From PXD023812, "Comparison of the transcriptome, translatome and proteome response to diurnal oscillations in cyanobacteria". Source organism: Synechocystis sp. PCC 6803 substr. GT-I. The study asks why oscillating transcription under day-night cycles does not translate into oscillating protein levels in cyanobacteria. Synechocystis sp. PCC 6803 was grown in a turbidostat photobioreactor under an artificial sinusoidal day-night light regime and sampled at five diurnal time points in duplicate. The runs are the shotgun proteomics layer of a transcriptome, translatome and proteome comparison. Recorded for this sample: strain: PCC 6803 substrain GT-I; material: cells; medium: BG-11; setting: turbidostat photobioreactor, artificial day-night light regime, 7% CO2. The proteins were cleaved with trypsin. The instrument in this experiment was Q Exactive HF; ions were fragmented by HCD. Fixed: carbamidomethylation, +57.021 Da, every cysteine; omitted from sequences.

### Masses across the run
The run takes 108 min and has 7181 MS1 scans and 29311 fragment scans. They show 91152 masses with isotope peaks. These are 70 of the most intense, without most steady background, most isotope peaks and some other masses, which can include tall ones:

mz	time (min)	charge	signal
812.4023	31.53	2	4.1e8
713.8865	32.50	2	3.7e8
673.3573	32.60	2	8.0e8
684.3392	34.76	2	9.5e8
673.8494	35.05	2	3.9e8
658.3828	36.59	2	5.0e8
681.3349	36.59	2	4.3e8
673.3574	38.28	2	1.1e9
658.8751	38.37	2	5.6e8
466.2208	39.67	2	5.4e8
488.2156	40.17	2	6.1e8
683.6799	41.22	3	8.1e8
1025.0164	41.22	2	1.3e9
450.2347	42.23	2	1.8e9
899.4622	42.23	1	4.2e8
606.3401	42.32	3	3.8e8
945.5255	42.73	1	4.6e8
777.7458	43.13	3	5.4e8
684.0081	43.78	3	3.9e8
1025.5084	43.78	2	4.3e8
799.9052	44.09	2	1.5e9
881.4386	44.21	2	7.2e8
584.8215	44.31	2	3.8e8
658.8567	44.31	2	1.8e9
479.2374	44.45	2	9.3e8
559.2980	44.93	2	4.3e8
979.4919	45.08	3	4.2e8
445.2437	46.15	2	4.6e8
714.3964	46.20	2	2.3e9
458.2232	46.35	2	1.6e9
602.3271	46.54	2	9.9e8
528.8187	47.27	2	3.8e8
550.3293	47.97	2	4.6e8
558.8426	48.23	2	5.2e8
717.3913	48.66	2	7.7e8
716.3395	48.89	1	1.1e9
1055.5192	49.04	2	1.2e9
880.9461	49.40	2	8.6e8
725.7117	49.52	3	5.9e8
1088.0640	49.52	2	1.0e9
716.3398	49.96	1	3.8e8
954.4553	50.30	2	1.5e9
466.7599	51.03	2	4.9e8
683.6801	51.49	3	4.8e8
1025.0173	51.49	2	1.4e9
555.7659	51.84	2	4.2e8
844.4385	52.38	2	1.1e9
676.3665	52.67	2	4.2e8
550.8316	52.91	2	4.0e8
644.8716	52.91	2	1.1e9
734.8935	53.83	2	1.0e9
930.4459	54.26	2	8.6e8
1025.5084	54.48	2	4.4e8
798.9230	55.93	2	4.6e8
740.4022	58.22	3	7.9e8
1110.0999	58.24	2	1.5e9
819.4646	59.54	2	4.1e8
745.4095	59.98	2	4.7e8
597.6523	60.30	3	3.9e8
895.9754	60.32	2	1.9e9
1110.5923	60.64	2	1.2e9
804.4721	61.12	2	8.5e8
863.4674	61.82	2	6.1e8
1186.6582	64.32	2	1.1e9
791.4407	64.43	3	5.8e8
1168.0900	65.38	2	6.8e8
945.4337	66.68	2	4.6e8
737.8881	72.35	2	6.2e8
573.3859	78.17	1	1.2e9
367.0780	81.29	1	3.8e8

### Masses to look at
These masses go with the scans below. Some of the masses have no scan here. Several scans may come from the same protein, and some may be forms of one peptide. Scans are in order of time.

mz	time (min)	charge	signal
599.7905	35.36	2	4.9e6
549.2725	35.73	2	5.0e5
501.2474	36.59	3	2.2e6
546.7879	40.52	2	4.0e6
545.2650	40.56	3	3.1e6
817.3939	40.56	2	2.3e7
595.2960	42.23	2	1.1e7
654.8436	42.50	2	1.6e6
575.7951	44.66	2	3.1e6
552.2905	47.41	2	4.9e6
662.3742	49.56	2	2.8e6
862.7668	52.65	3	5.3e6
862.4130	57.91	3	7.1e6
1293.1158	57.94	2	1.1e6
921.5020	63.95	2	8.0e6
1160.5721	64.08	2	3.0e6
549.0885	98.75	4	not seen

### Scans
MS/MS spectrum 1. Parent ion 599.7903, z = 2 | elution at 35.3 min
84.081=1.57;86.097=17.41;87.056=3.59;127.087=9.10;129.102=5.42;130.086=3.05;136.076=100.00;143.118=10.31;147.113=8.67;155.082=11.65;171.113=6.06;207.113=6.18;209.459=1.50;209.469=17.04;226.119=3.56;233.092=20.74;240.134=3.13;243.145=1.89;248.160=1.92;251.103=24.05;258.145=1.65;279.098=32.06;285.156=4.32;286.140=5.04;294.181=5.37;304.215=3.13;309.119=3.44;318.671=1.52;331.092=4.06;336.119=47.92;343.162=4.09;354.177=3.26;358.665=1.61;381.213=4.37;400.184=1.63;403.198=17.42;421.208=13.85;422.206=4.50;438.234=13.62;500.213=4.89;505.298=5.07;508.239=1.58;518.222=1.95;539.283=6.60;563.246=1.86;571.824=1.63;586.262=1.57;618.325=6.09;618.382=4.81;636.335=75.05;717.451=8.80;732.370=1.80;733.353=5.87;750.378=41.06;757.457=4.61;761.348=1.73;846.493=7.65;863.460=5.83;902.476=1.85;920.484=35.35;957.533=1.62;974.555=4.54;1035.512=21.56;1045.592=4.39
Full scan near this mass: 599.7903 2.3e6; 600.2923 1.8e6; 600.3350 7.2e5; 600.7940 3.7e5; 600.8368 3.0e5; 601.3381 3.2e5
Best candidate: YDGLNPTGSFK - 0.99
Source protein: Threonine synthase (thrC, P74193)
Explained peaks: 147.113 = y1 | 294.181 = y2 | 381.213 = y3 | 438.234 = y4 | 539.283 = y5 | 636.335 = y6 | 318.671 = y6²⁺ | 750.378 = y7 | 863.460 = y8 | 920.484 = y9 | 1035.512 = y10 | 279.098 = b2 | 336.119 = b3 | 563.246 = b5 | 761.348 = b7 | 129.102 = y1-H2O | 130.086 = y1-NH3 | 421.208 = y4-NH3 | 618.325 = y6-H2O | 732.370 = y7-H2O | 733.353 = y7-NH3 | 902.476 = y9-H2O | 251.103 = a2 | 143.118 = int(GL-CO) | 171.113 = int(GL) | 285.156 = int(GLN) | 286.140 = int(DGL) | 343.162 = int(PTGS) | 400.184 = int(DGLN) | 84.081 = K-NH3 immonium | 86.097 = L/I immonium | 87.056 = N immonium | 136.076 = Y immonium
Looks chimeric with: GPAQEVIGTVTK (2+, m/z 600.34): 155.082 = b2 | 226.119 = b3 | 248.160 = y2 | 354.177 = b4 | 505.298 = y5 | 618.382 = y6 | 717.451 = y7 | 846.493 = y8 | 974.555 = y9 | 1045.592 = y10

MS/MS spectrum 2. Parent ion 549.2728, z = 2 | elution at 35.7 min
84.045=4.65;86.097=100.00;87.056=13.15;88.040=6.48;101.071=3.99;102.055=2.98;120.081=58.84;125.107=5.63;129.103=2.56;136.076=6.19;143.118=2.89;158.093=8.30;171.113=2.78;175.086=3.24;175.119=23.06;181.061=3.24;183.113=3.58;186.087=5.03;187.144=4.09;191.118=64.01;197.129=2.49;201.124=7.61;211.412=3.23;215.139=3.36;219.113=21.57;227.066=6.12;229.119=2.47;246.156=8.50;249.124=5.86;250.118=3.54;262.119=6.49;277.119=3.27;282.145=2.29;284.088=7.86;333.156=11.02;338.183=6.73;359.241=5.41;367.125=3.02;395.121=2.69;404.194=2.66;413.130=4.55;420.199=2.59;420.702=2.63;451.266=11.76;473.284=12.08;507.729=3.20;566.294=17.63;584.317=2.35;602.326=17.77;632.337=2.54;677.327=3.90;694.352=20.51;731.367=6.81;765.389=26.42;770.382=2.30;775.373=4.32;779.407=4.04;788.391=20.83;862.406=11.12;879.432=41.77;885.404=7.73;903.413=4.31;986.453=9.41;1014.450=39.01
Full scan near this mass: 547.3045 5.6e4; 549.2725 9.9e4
Best candidate: AFNAQDLYR - 0.99
Source protein: Putative RNA methyltransferase slr0064 (slr0064, Q55156)
Explained peaks: 175.119 = y1 | 338.183 = y2 | 451.266 = y3 | 566.294 = y4 | 694.352 = y5 | 765.389 = y6 | 879.432 = y7 | 219.113 = b2 | 333.156 = b3 | 404.194 = b4 | 158.093 = y1-NH3 | 677.327 = y5-NH3 | 862.406 = y7-NH3 | 191.118 = a2 | 186.087 = int(NA) | 201.124 = int(DL-CO) | 229.119 = int(DL) | 262.119 = int(FN) | 84.045 = Q-NH3 immonium | 86.097 = L/I immonium | 87.056 = N immonium | 88.040 = D immonium | 101.071 = Q immonium | 120.081 = F immonium | 136.076 = Y immonium

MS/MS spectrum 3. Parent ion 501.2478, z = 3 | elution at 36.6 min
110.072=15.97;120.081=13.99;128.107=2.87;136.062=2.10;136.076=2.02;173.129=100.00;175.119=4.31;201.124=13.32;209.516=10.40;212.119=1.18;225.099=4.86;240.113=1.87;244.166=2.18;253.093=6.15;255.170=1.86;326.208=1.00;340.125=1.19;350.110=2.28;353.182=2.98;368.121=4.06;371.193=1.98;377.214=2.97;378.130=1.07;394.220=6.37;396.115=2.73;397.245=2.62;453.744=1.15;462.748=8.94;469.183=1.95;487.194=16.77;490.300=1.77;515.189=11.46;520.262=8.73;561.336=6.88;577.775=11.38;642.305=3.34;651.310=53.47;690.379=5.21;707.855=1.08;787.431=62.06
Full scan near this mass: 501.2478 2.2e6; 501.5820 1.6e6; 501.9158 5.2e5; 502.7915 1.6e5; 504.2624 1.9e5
Best candidate: SLFDDHPEAITTR - 0.99
Source protein: Adenylate kinase 2 (adk2, P72641)
Explained peaks: 175.119 = y1 | 377.214 = y3 | 490.300 = y4 | 561.336 = y5 | 690.379 = y6 | 787.431 = y7 | 394.220 = y7²⁺ | 462.748 = y8²⁺ | 520.262 = y9²⁺ | 577.775 = y10²⁺ | 651.310 = y11²⁺ | 707.855 = y12²⁺ | 201.124 = b2 | 453.744 = y8-H2O²⁺ | 642.305 = y11-H2O²⁺ | 173.129 = a2 | 225.099 = int(DH-CO) | 253.093 = int(DH) | 368.121 = int(DDH) | 378.130 = int(FDD) | 515.189 = int(FDDH) | 110.072 = H immonium | 120.081 = F immonium

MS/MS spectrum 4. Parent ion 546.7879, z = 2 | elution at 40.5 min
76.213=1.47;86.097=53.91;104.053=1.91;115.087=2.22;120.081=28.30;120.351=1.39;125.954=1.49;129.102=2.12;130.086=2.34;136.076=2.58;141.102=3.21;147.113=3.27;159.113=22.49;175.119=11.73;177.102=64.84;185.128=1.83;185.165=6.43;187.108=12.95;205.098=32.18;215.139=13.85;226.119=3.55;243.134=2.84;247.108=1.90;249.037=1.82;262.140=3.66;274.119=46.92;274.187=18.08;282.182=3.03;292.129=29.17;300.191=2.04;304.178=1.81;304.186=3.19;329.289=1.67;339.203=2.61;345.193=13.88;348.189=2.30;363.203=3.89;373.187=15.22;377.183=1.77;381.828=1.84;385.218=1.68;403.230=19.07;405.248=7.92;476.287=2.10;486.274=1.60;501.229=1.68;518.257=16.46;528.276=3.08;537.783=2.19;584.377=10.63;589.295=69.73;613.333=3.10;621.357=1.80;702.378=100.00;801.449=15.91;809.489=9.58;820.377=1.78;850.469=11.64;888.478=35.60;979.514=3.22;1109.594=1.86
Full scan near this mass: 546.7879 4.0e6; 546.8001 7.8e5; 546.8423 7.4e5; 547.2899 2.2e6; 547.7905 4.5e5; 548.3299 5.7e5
Best candidate: GFSVIADEVR - 0.99
Source protein: Methyl-accepting chemotaxis protein II (tar, Q55444)
Explained peaks: 175.119 = y1 | 274.187 = y2 | 403.230 = y3 | 518.257 = y4 | 589.295 = y5 | 702.378 = y6 | 801.449 = y7 | 888.478 = y8 | 205.098 = b2 | 292.129 = b3 | 385.218 = y3-H2O | 501.229 = y4-NH3 | 274.119 = b3-H2O | 373.187 = b4-H2O | 486.274 = b5-H2O | 177.102 = a2 | 537.783 = parent-H2O²⁺ | 159.113 = int(SV-CO) | 185.128 = int(IA) | 187.108 = int(SV) | 282.182 = int(SVI-H2O) | 300.191 = int(SVI) | 86.097 = L/I immonium | 120.081 = F immonium

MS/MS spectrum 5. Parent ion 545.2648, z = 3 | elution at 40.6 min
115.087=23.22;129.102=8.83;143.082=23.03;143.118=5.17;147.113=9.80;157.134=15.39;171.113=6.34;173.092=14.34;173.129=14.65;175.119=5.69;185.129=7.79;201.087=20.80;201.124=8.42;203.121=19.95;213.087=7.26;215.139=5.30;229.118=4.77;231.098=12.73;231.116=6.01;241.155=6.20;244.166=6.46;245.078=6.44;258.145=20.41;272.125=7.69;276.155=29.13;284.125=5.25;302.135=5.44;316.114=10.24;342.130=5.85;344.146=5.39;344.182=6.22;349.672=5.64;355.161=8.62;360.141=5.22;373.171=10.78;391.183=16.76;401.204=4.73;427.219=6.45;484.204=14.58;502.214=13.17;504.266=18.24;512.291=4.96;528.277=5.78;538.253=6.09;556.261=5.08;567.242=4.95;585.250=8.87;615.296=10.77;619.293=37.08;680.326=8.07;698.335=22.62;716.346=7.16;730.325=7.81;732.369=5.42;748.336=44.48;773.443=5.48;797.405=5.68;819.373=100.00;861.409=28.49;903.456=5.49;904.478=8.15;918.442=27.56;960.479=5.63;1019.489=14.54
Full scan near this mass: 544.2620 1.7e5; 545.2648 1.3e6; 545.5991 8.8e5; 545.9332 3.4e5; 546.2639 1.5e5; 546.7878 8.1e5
Best candidate: AAETELTVAEDLDEK - 0.99
Source protein: Ssl0467 protein (ssl0467, P73875)
Explained peaks: 147.113 = y1 | 276.155 = y2 | 391.183 = y3 | 504.266 = y4 | 619.293 = y5 | 748.336 = y6 | 819.373 = y7 | 918.442 = y8 | 1019.489 = y9 | 143.082 = b2 | 272.125 = b3 | 373.171 = b4 | 502.214 = b5 | 615.296 = b6 | 716.346 = b7 | 129.102 = y1-H2O | 258.145 = y2-H2O | 730.325 = y6-H2O | 355.161 = b4-H2O | 484.204 = b5-H2O | 698.335 = b7-H2O | 797.405 = b8-H2O | 115.087 = a2 | 143.118 = int(VA-CO) | 171.113 = int(VA) | 173.092 = int(AE-CO) | 173.129 = int(TV-CO) | 201.087 = int(AE) | 201.124 = int(TV) | 213.087 = int(ET-H2O) | 215.139 = int(LT) | 229.118 = int(DL) | 231.098 = int(ET) | 245.078 = int(ED) | 284.125 = int(AET-H2O) | 302.135 = int(AET) | 316.114 = int(AED) | 342.130 = int(ETE-H2O) | 344.146 = int(DLD) | 344.182 = int(TEL) | 360.141 = int(ETE) | 401.204 = int(TVAE)

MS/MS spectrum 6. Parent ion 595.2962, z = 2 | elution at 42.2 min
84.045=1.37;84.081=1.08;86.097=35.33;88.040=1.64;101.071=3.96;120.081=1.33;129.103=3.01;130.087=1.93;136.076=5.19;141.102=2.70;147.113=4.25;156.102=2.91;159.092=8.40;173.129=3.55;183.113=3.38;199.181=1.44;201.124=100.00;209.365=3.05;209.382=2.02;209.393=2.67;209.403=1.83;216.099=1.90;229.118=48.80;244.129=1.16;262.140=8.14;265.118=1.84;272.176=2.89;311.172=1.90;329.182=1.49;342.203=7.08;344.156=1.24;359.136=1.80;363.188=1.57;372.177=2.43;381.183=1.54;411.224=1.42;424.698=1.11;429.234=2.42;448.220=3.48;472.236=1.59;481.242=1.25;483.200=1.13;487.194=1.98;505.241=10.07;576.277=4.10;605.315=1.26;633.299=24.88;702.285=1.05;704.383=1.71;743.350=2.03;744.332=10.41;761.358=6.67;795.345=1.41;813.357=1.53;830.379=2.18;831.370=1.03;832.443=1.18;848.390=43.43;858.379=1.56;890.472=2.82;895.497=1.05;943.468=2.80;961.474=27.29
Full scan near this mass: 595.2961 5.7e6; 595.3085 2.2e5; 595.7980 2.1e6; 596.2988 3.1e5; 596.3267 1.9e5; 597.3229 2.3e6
Best candidate: DILSQGAGWDK - 0.99
Source protein: Anthranilate phosphoribosyltransferase (trpD, P73617)
Explained peaks: 147.113 = y1 | 262.140 = y2 | 448.220 = y3 | 505.241 = y4 | 576.277 = y5 | 633.299 = y6 | 761.358 = y7 | 381.183 = y7²⁺ | 848.390 = y8 | 424.698 = y8²⁺ | 961.474 = y9 | 481.242 = y9²⁺ | 229.118 = b2 | 342.203 = b3 | 429.234 = b4 | 129.103 = y1-H2O | 130.087 = y1-NH3 | 244.129 = y2-H2O | 743.350 = y7-H2O | 744.332 = y7-NH3 | 372.177 = y7-H2O²⁺ | 830.379 = y8-H2O | 831.370 = y8-NH3 | 943.468 = y9-H2O | 472.236 = y9-H2O²⁺ | 411.224 = b4-H2O | 88.040 = a1 | 201.124 = a2 | 216.099 = int(SQ) | 311.172 = int(LSQ-H2O) | 329.182 = int(LSQ) | 344.156 = int(SQGA) | 359.136 = int(GWD) | 84.045 = Q-NH3 immonium | 84.081 = K-NH3 immonium | 86.097 = L/I immonium | 101.071 = Q immonium | 159.092 = W immonium

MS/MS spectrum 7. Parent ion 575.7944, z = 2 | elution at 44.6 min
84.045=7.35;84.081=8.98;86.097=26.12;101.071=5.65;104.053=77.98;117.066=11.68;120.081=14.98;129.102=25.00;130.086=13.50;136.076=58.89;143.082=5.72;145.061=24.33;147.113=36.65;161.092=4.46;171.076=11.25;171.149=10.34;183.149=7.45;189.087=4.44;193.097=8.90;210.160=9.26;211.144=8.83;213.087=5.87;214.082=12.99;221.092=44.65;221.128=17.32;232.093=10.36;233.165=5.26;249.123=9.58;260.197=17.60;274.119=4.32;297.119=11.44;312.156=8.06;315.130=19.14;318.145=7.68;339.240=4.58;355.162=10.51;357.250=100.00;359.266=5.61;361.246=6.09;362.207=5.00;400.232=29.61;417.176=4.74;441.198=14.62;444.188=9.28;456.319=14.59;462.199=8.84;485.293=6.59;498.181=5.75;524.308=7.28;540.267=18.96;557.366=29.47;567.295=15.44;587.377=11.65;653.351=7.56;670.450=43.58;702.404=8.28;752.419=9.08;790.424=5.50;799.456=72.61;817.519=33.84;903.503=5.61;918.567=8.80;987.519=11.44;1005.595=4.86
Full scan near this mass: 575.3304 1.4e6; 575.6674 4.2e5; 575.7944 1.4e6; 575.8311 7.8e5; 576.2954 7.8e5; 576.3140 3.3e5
Best candidate: YGMPDVEVLK - 0.99
Source protein: Nitrate/nitrite binding protein NrtA (nrtA, P73452)
Explained peaks: 147.113 = y1 | 260.197 = y2 | 359.266 = y3 | 587.377 = y5 | 702.404 = y6 | 799.456 = y7 | 400.232 = y7²⁺ | 987.519 = y9 | 221.092 = b2 | 129.102 = y1-H2O | 130.086 = y1-NH3 | 193.097 = a2 | 312.156 = int(PDV) | 441.198 = int(PDVE) | 540.267 = int(PDVEV) | 653.351 = int(PDVEVL) | 84.045 = E-H2O immonium | 84.081 = K-NH3 immonium | 86.097 = L/I immonium | 104.053 = M immonium | 136.076 = Y immonium
Looks chimeric with: SGSTFITVPLK (2+, m/z 575.33): 145.061 = b2 | 232.093 = b3 | 357.250 = y3 | 456.319 = y4 | 557.366 = y5 | 670.450 = y6 | 817.519 = y7 | 918.567 = y8 | 1005.595 = y9

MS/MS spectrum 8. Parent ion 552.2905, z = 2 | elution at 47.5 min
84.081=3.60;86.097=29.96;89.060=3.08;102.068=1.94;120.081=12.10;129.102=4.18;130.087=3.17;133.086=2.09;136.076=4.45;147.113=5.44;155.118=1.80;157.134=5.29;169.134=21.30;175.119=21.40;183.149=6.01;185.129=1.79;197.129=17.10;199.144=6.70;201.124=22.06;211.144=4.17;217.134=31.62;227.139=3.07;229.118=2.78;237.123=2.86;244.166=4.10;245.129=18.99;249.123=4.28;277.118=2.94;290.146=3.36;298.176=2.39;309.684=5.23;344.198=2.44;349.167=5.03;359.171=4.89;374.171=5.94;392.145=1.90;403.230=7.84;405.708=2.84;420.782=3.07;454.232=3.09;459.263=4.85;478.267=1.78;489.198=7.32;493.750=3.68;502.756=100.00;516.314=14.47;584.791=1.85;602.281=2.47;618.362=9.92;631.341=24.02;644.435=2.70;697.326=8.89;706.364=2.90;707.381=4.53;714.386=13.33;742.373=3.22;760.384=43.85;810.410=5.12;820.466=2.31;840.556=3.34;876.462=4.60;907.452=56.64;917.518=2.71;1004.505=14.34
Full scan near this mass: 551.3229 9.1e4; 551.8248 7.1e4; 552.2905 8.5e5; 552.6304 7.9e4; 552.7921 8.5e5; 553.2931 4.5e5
Best candidate: VPFEDIIDR - 0.99
Source protein: Nitrate/nitrite binding protein NrtA (nrtA, P73452)
Explained peaks: 175.119 = y1 | 290.146 = y2 | 403.230 = y3 | 516.314 = y4 | 631.341 = y5 | 760.384 = y6 | 907.452 = y7 | 454.232 = y7²⁺ | 1004.505 = y8 | 502.756 = y8²⁺ | 197.129 = b2 | 344.198 = b3 | 742.373 = y6-H2O | 493.750 = y8-H2O²⁺ | 169.134 = a2 | 201.124 = int(DI-CO) | 217.134 = int(PF-CO) | 229.118 = int(DI) | 245.129 = int(PF) | 249.123 = int(FE-CO) | 277.118 = int(FE) | 374.171 = int(PFE) | 392.145 = int(FED) | 489.198 = int(PFED) | 602.281 = int(PFEDI) | 86.097 = L/I immonium | 120.081 = F immonium

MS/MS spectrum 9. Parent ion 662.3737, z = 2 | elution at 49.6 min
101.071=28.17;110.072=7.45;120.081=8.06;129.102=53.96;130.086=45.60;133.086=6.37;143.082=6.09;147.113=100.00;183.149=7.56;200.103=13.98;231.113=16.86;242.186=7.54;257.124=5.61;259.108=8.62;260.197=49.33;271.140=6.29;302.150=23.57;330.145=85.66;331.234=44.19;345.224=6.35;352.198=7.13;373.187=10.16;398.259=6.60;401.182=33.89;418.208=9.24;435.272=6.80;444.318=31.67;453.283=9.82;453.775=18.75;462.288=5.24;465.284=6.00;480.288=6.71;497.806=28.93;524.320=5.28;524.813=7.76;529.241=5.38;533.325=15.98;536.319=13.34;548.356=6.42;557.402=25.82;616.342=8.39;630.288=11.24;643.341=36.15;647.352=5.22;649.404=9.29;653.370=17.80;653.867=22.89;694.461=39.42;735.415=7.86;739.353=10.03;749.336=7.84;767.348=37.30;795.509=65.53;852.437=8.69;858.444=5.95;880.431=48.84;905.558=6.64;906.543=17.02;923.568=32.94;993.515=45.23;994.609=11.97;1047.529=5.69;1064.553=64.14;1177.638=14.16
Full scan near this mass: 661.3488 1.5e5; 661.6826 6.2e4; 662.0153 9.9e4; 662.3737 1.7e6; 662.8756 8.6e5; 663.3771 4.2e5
Best candidate: (pyro)-QFAAQTHLLALK - 0.99
Source protein: Methyl-accepting chemotaxis protein II (tar, Q55444)
Explained peaks: 147.113 = y1 | 260.197 = y2 | 331.234 = y3 | 444.318 = y4 | 557.402 = y5 | 694.461 = y6 | 795.509 = y7 | 398.259 = y7²⁺ | 923.568 = y8 | 462.288 = y8²⁺ | 994.609 = y9 | 497.806 = y9²⁺ | 533.325 = y10²⁺ | 259.108 = b2 | 330.145 = b3 | 401.182 = b4 | 529.241 = b5 | 630.288 = b6 | 767.348 = b7 | 880.431 = b8 | 993.515 = b9 | 1064.553 = b10 | 1177.638 = b11 | 129.102 = y1-H2O | 130.086 = y1-NH3 | 242.186 = y2-H2O | 905.558 = y8-H2O | 906.543 = y8-NH3 | 453.283 = y8-H2O²⁺ | 453.775 = y8-NH3²⁺ | 524.320 = y10-H2O²⁺ | 524.813 = y10-NH3²⁺ | 749.336 = b7-H2O | 1047.529 = b10-NH3 | 231.113 = a2 | 302.150 = a3 | 373.187 = a4 | 739.353 = a7 | 852.437 = a8 | 653.370 = parent-H2O²⁺ | 653.867 = parent-NH3²⁺ | 143.082 = int(AA) | 200.103 = int(AQ) | 271.140 = int(AAQ) | 352.198 = int(THL) | 418.208 = int(FAAQ) | 435.272 = int(HLLA) | 465.284 = int(THLL) | 101.071 = Q immonium | 110.072 = H immonium | 120.081 = F immonium

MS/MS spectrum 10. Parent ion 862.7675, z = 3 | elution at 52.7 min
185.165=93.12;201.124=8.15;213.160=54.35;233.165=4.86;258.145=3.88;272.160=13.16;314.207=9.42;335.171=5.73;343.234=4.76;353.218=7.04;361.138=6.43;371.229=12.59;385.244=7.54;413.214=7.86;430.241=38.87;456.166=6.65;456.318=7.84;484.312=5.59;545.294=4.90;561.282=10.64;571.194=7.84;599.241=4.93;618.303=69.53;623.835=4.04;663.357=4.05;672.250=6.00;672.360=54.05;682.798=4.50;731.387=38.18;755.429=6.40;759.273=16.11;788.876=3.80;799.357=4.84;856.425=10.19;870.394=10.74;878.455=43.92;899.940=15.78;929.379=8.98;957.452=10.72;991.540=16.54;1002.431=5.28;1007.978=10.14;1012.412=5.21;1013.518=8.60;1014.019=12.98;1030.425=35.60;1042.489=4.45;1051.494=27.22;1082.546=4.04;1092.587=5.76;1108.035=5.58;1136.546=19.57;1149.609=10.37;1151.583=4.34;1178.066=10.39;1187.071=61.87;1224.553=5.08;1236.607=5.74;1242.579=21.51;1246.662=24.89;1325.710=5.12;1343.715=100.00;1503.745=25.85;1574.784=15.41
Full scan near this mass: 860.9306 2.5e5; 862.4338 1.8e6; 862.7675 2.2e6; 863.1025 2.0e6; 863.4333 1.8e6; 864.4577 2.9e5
Best candidate: IVTGLSTN(deam)SHACPPGTLFIGMPGTR via the M+1 peak - 0.90
Source protein: UDP-N-acetylmuramoyl-L-alanyl-D-glutamate--2,6-diaminopimelate ligase (murE, Q55469)
Explained peaks: 430.241 = y4 | 561.282 = y5 | 618.303 = y6 | 731.387 = y7 | 878.455 = y8 | 991.540 = y9 | 1092.587 = y10 | 1149.609 = y11 | 1246.662 = y12 | 623.835 = y12²⁺ | 1343.715 = y13 | 672.360 = y13²⁺ | 1503.745 = y14 | 1574.784 = y15 | 856.425 = y16²⁺ | 899.940 = y17²⁺ | 957.452 = y18²⁺ | 1007.978 = y19²⁺ | 1051.494 = y20²⁺ | 1108.035 = y21²⁺ | 1136.546 = y22²⁺ | 1187.071 = y23²⁺ | 1236.607 = y24²⁺ | 213.160 = b2 | 314.207 = b3 | 371.229 = b4 | 484.312 = b5 | 1082.546 = b11 | 1242.579 = b12 | 413.214 = y4-NH3 | 1325.710 = y13-H2O | 663.357 = y13-H2O²⁺ | 1042.489 = y20-H2O²⁺ | 1178.066 = y23-H2O²⁺ | 353.218 = b4-H2O | 788.876 = b16-H2O²⁺ | 185.165 = a2 | 343.234 = a4 | 456.318 = a5 | 201.124 = int(VT) | 258.145 = int(VTG) | 272.160 = int(TGL) | 456.166 = int(SHAC)

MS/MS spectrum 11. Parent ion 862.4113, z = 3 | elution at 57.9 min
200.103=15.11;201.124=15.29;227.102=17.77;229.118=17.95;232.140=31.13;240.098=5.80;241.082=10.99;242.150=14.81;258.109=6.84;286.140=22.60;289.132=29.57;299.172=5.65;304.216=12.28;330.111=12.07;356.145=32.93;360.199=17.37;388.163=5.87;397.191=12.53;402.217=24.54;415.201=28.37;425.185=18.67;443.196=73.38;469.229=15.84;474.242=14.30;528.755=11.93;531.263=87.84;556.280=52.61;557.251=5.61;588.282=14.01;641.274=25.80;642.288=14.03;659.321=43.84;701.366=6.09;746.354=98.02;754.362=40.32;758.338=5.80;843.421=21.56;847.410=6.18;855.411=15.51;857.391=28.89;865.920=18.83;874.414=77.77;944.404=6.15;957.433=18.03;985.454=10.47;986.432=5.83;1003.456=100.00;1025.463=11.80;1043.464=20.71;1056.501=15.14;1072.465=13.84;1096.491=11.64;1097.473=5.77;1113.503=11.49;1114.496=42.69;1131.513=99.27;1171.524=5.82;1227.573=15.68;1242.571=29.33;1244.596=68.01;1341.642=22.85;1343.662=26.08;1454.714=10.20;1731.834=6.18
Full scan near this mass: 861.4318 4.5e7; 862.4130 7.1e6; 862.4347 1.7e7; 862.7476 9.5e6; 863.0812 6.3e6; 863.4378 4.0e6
Best candidate: GLDPEELTGMAQVLQEQSQGNQGR - 0.99
Source protein: Anthranilate phosphoribosyltransferase (trpD, P73617)
Explained peaks: 232.140 = y2 | 360.199 = y3 | 474.242 = y4 | 531.263 = y5 | 659.321 = y6 | 746.354 = y7 | 874.414 = y8 | 1003.456 = y9 | 1131.513 = y10 | 1244.596 = y11 | 1343.662 = y12 | 865.920 = y16²⁺ | 286.140 = b3 | 641.274 = b6 | 754.362 = b7 | 855.411 = b8 | 1043.464 = b10 | 1242.571 = b12 | 1341.642 = b13 | 1454.714 = b14 | 857.391 = y8-NH3 | 986.432 = y9-NH3 | 1113.503 = y10-H2O | 557.251 = y10-H2O²⁺ | 1227.573 = y11-NH3 | 1025.463 = b10-H2O | 1096.491 = b11-H2O | 200.103 = int(AQ) | 201.124 = int(LD-CO) | 227.102 = int(PE) | 229.118 = int(LD) | 240.098 = int(QE-H2O) | 242.150 = int(LQ) | 258.109 = int(QE) | 299.172 = int(AQV) | 356.145 = int(PEE) | 388.163 = int(GMAQ) | 469.229 = int(PEEL)

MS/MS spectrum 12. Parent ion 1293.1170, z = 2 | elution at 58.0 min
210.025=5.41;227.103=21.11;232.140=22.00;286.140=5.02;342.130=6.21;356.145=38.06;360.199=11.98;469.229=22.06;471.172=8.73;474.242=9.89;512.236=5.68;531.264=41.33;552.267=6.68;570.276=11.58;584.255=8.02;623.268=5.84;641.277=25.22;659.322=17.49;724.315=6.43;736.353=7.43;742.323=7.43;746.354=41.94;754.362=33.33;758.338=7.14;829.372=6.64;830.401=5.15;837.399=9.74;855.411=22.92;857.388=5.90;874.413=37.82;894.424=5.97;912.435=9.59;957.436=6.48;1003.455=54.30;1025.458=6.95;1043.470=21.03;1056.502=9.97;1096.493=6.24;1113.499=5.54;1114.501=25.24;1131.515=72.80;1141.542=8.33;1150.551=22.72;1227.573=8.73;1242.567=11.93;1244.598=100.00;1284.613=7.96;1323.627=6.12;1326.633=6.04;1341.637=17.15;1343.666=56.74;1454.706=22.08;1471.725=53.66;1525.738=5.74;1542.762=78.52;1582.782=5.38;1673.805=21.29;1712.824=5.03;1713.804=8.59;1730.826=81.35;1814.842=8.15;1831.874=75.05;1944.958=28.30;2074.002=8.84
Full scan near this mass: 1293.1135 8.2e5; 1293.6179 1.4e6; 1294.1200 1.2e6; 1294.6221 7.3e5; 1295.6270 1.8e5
The same neutral mass as scan 11, in a different charge state and at about the same time. Recurring here: that scan's y5, y6, y7, y8, y9, y10, y11 and y12.
Best candidate: GLDPEELTGMAQVLQEQSQGNQGR - 0.99
Source protein: Anthranilate phosphoribosyltransferase (trpD, P73617)
Explained peaks: 232.140 = y2 | 360.199 = y3 | 474.242 = y4 | 531.264 = y5 | 659.322 = y6 | 746.354 = y7 | 874.413 = y8 | 1003.455 = y9 | 1131.515 = y10 | 1244.598 = y11 | 1343.666 = y12 | 1471.725 = y13 | 1542.762 = y14 | 1673.805 = y15 | 837.399 = y15²⁺ | 1730.826 = y16 | 1831.874 = y17 | 1944.958 = y18 | 2074.002 = y19 | 1150.551 = y21²⁺ | 286.140 = b3 | 512.236 = b5 | 641.277 = b6 | 754.362 = b7 | 855.411 = b8 | 912.435 = b9 | 1043.470 = b10 | 1114.501 = b11 | 1242.567 = b12 | 1341.637 = b13 | 1582.782 = b15 | 857.388 = y8-NH3 | 1113.499 = y10-H2O | 1227.573 = y11-NH3 | 1326.633 = y12-NH3 | 1525.738 = y14-NH3 | 1712.824 = y16-H2O | 1713.804 = y16-NH3 | 1814.842 = y17-NH3 | 1141.542 = y21-H2O²⁺ | 623.268 = b6-H2O | 894.424 = b9-H2O | 1025.458 = b10-H2O | 1096.493 = b11-H2O | 1323.627 = b13-H2O | 1284.613 = parent-NH3²⁺ | 227.103 = int(PE) | 342.130 = int(DPE) | 356.145 = int(PEE) | 469.229 = int(PEEL) | 471.172 = int(DPEE) | 570.276 = int(PEELT)

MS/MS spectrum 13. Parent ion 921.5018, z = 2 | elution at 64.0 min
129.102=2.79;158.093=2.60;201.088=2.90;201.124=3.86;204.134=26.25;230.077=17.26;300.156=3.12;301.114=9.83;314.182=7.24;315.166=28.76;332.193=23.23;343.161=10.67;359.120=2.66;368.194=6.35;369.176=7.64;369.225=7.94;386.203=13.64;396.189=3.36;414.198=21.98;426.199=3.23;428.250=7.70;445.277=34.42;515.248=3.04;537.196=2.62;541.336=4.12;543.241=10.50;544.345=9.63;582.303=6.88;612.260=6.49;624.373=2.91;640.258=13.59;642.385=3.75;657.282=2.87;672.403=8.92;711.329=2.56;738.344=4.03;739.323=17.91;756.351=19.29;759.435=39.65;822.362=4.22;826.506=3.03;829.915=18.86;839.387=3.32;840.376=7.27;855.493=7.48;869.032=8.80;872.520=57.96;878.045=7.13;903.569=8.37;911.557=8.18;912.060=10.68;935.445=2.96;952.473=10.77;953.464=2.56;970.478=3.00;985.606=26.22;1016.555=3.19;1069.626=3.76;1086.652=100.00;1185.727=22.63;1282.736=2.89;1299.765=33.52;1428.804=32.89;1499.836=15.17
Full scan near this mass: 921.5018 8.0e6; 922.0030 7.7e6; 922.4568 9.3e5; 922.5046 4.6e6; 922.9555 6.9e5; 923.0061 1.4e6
Best candidate: GGDLAENVTILSQVLQGK - 0.99
Source protein: Anthranilate phosphoribosyltransferase (trpD, P73617)
Explained peaks: 204.134 = y2 | 332.193 = y3 | 445.277 = y4 | 544.345 = y5 | 672.403 = y6 | 759.435 = y7 | 872.520 = y8 | 985.606 = y9 | 1086.652 = y10 | 1185.727 = y11 | 1299.765 = y12 | 1428.804 = y13 | 1499.836 = y14 | 230.077 = b3 | 343.161 = b4 | 414.198 = b5 | 543.241 = b6 | 657.282 = b7 | 756.351 = b8 | 970.478 = b10 | 129.102 = y1-H2O | 314.182 = y3-H2O | 315.166 = y3-NH3 | 428.250 = y4-NH3 | 855.493 = y8-NH3 | 1069.626 = y10-NH3 | 1282.736 = y12-NH3 | 396.189 = b5-H2O | 640.258 = b7-NH3 | 738.344 = b8-H2O | 739.323 = b8-NH3 | 839.387 = b9-H2O | 840.376 = b9-NH3 | 952.473 = b10-H2O | 953.464 = b10-NH3 | 386.203 = a5 | 515.248 = a6 | 201.088 = int(AE) | 201.124 = int(VT) | 300.156 = int(DLA)

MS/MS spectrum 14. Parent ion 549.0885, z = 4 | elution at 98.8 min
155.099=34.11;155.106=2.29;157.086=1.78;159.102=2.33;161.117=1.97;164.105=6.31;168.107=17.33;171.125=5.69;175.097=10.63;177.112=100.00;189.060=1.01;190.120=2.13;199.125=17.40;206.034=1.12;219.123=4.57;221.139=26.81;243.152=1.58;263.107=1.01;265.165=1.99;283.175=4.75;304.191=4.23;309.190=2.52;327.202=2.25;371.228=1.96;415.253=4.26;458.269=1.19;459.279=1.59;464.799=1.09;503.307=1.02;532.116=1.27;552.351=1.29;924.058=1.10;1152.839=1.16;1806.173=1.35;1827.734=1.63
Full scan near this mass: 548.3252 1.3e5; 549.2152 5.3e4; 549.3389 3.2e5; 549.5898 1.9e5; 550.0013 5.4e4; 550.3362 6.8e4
Best candidate: unidentified

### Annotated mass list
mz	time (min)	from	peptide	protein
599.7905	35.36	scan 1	YDGLNPTGSFK	thrC
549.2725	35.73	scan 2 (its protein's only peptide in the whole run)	AFNAQDLYR	slr0064 (rests on one peptide)
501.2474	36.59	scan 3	SLFDDHPEAITTR	adk2
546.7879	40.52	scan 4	GFSVIADEVR	tar
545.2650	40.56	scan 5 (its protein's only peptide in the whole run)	AAETELTVAEDLDEK	Ssl0467 protein (P73875) (rests on one peptide)
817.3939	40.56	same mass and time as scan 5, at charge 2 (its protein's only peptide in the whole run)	AAETELTVAEDLDEK	Ssl0467 protein (P73875) (rests on one peptide)
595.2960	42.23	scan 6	DILSQGAGWDK	trpD
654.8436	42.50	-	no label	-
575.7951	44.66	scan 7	YGMPDVEVLK	nrtA
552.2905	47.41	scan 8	VPFEDIIDR	nrtA
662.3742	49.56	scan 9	(pyro)-QFAAQTHLLALK	tar
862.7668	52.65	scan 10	IVTGLSTN(deam)SHACPPGTLFIGMPGTR via the M+1 peak	murE
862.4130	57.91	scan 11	GLDPEELTGMAQVLQEQSQGNQGR	trpD
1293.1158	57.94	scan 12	GLDPEELTGMAQVLQEQSQGNQGR	trpD
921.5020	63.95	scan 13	GGDLAENVTILSQVLQGK	trpD
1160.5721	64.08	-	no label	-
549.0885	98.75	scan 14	no label	-

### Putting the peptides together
- Scans 4 and 9: 2 peptides of Methyl-accepting chemotaxis protein II (tar, Q55444). These scans cover residues 66-77 and 91-100 of its 163 residues.
- Scans 6, 11, 12 and 13: 3 peptides of Anthranilate phosphoribosyltransferase (trpD, P73617). These scans cover residues 55-78, 274-291 and 328-338 of its 348 residues.
- Scans 7 and 8: 2 peptides of Nitrate/nitrite binding protein NrtA (nrtA, P73452). These scans cover residues 89-98 and 320-328 of its 446 residues.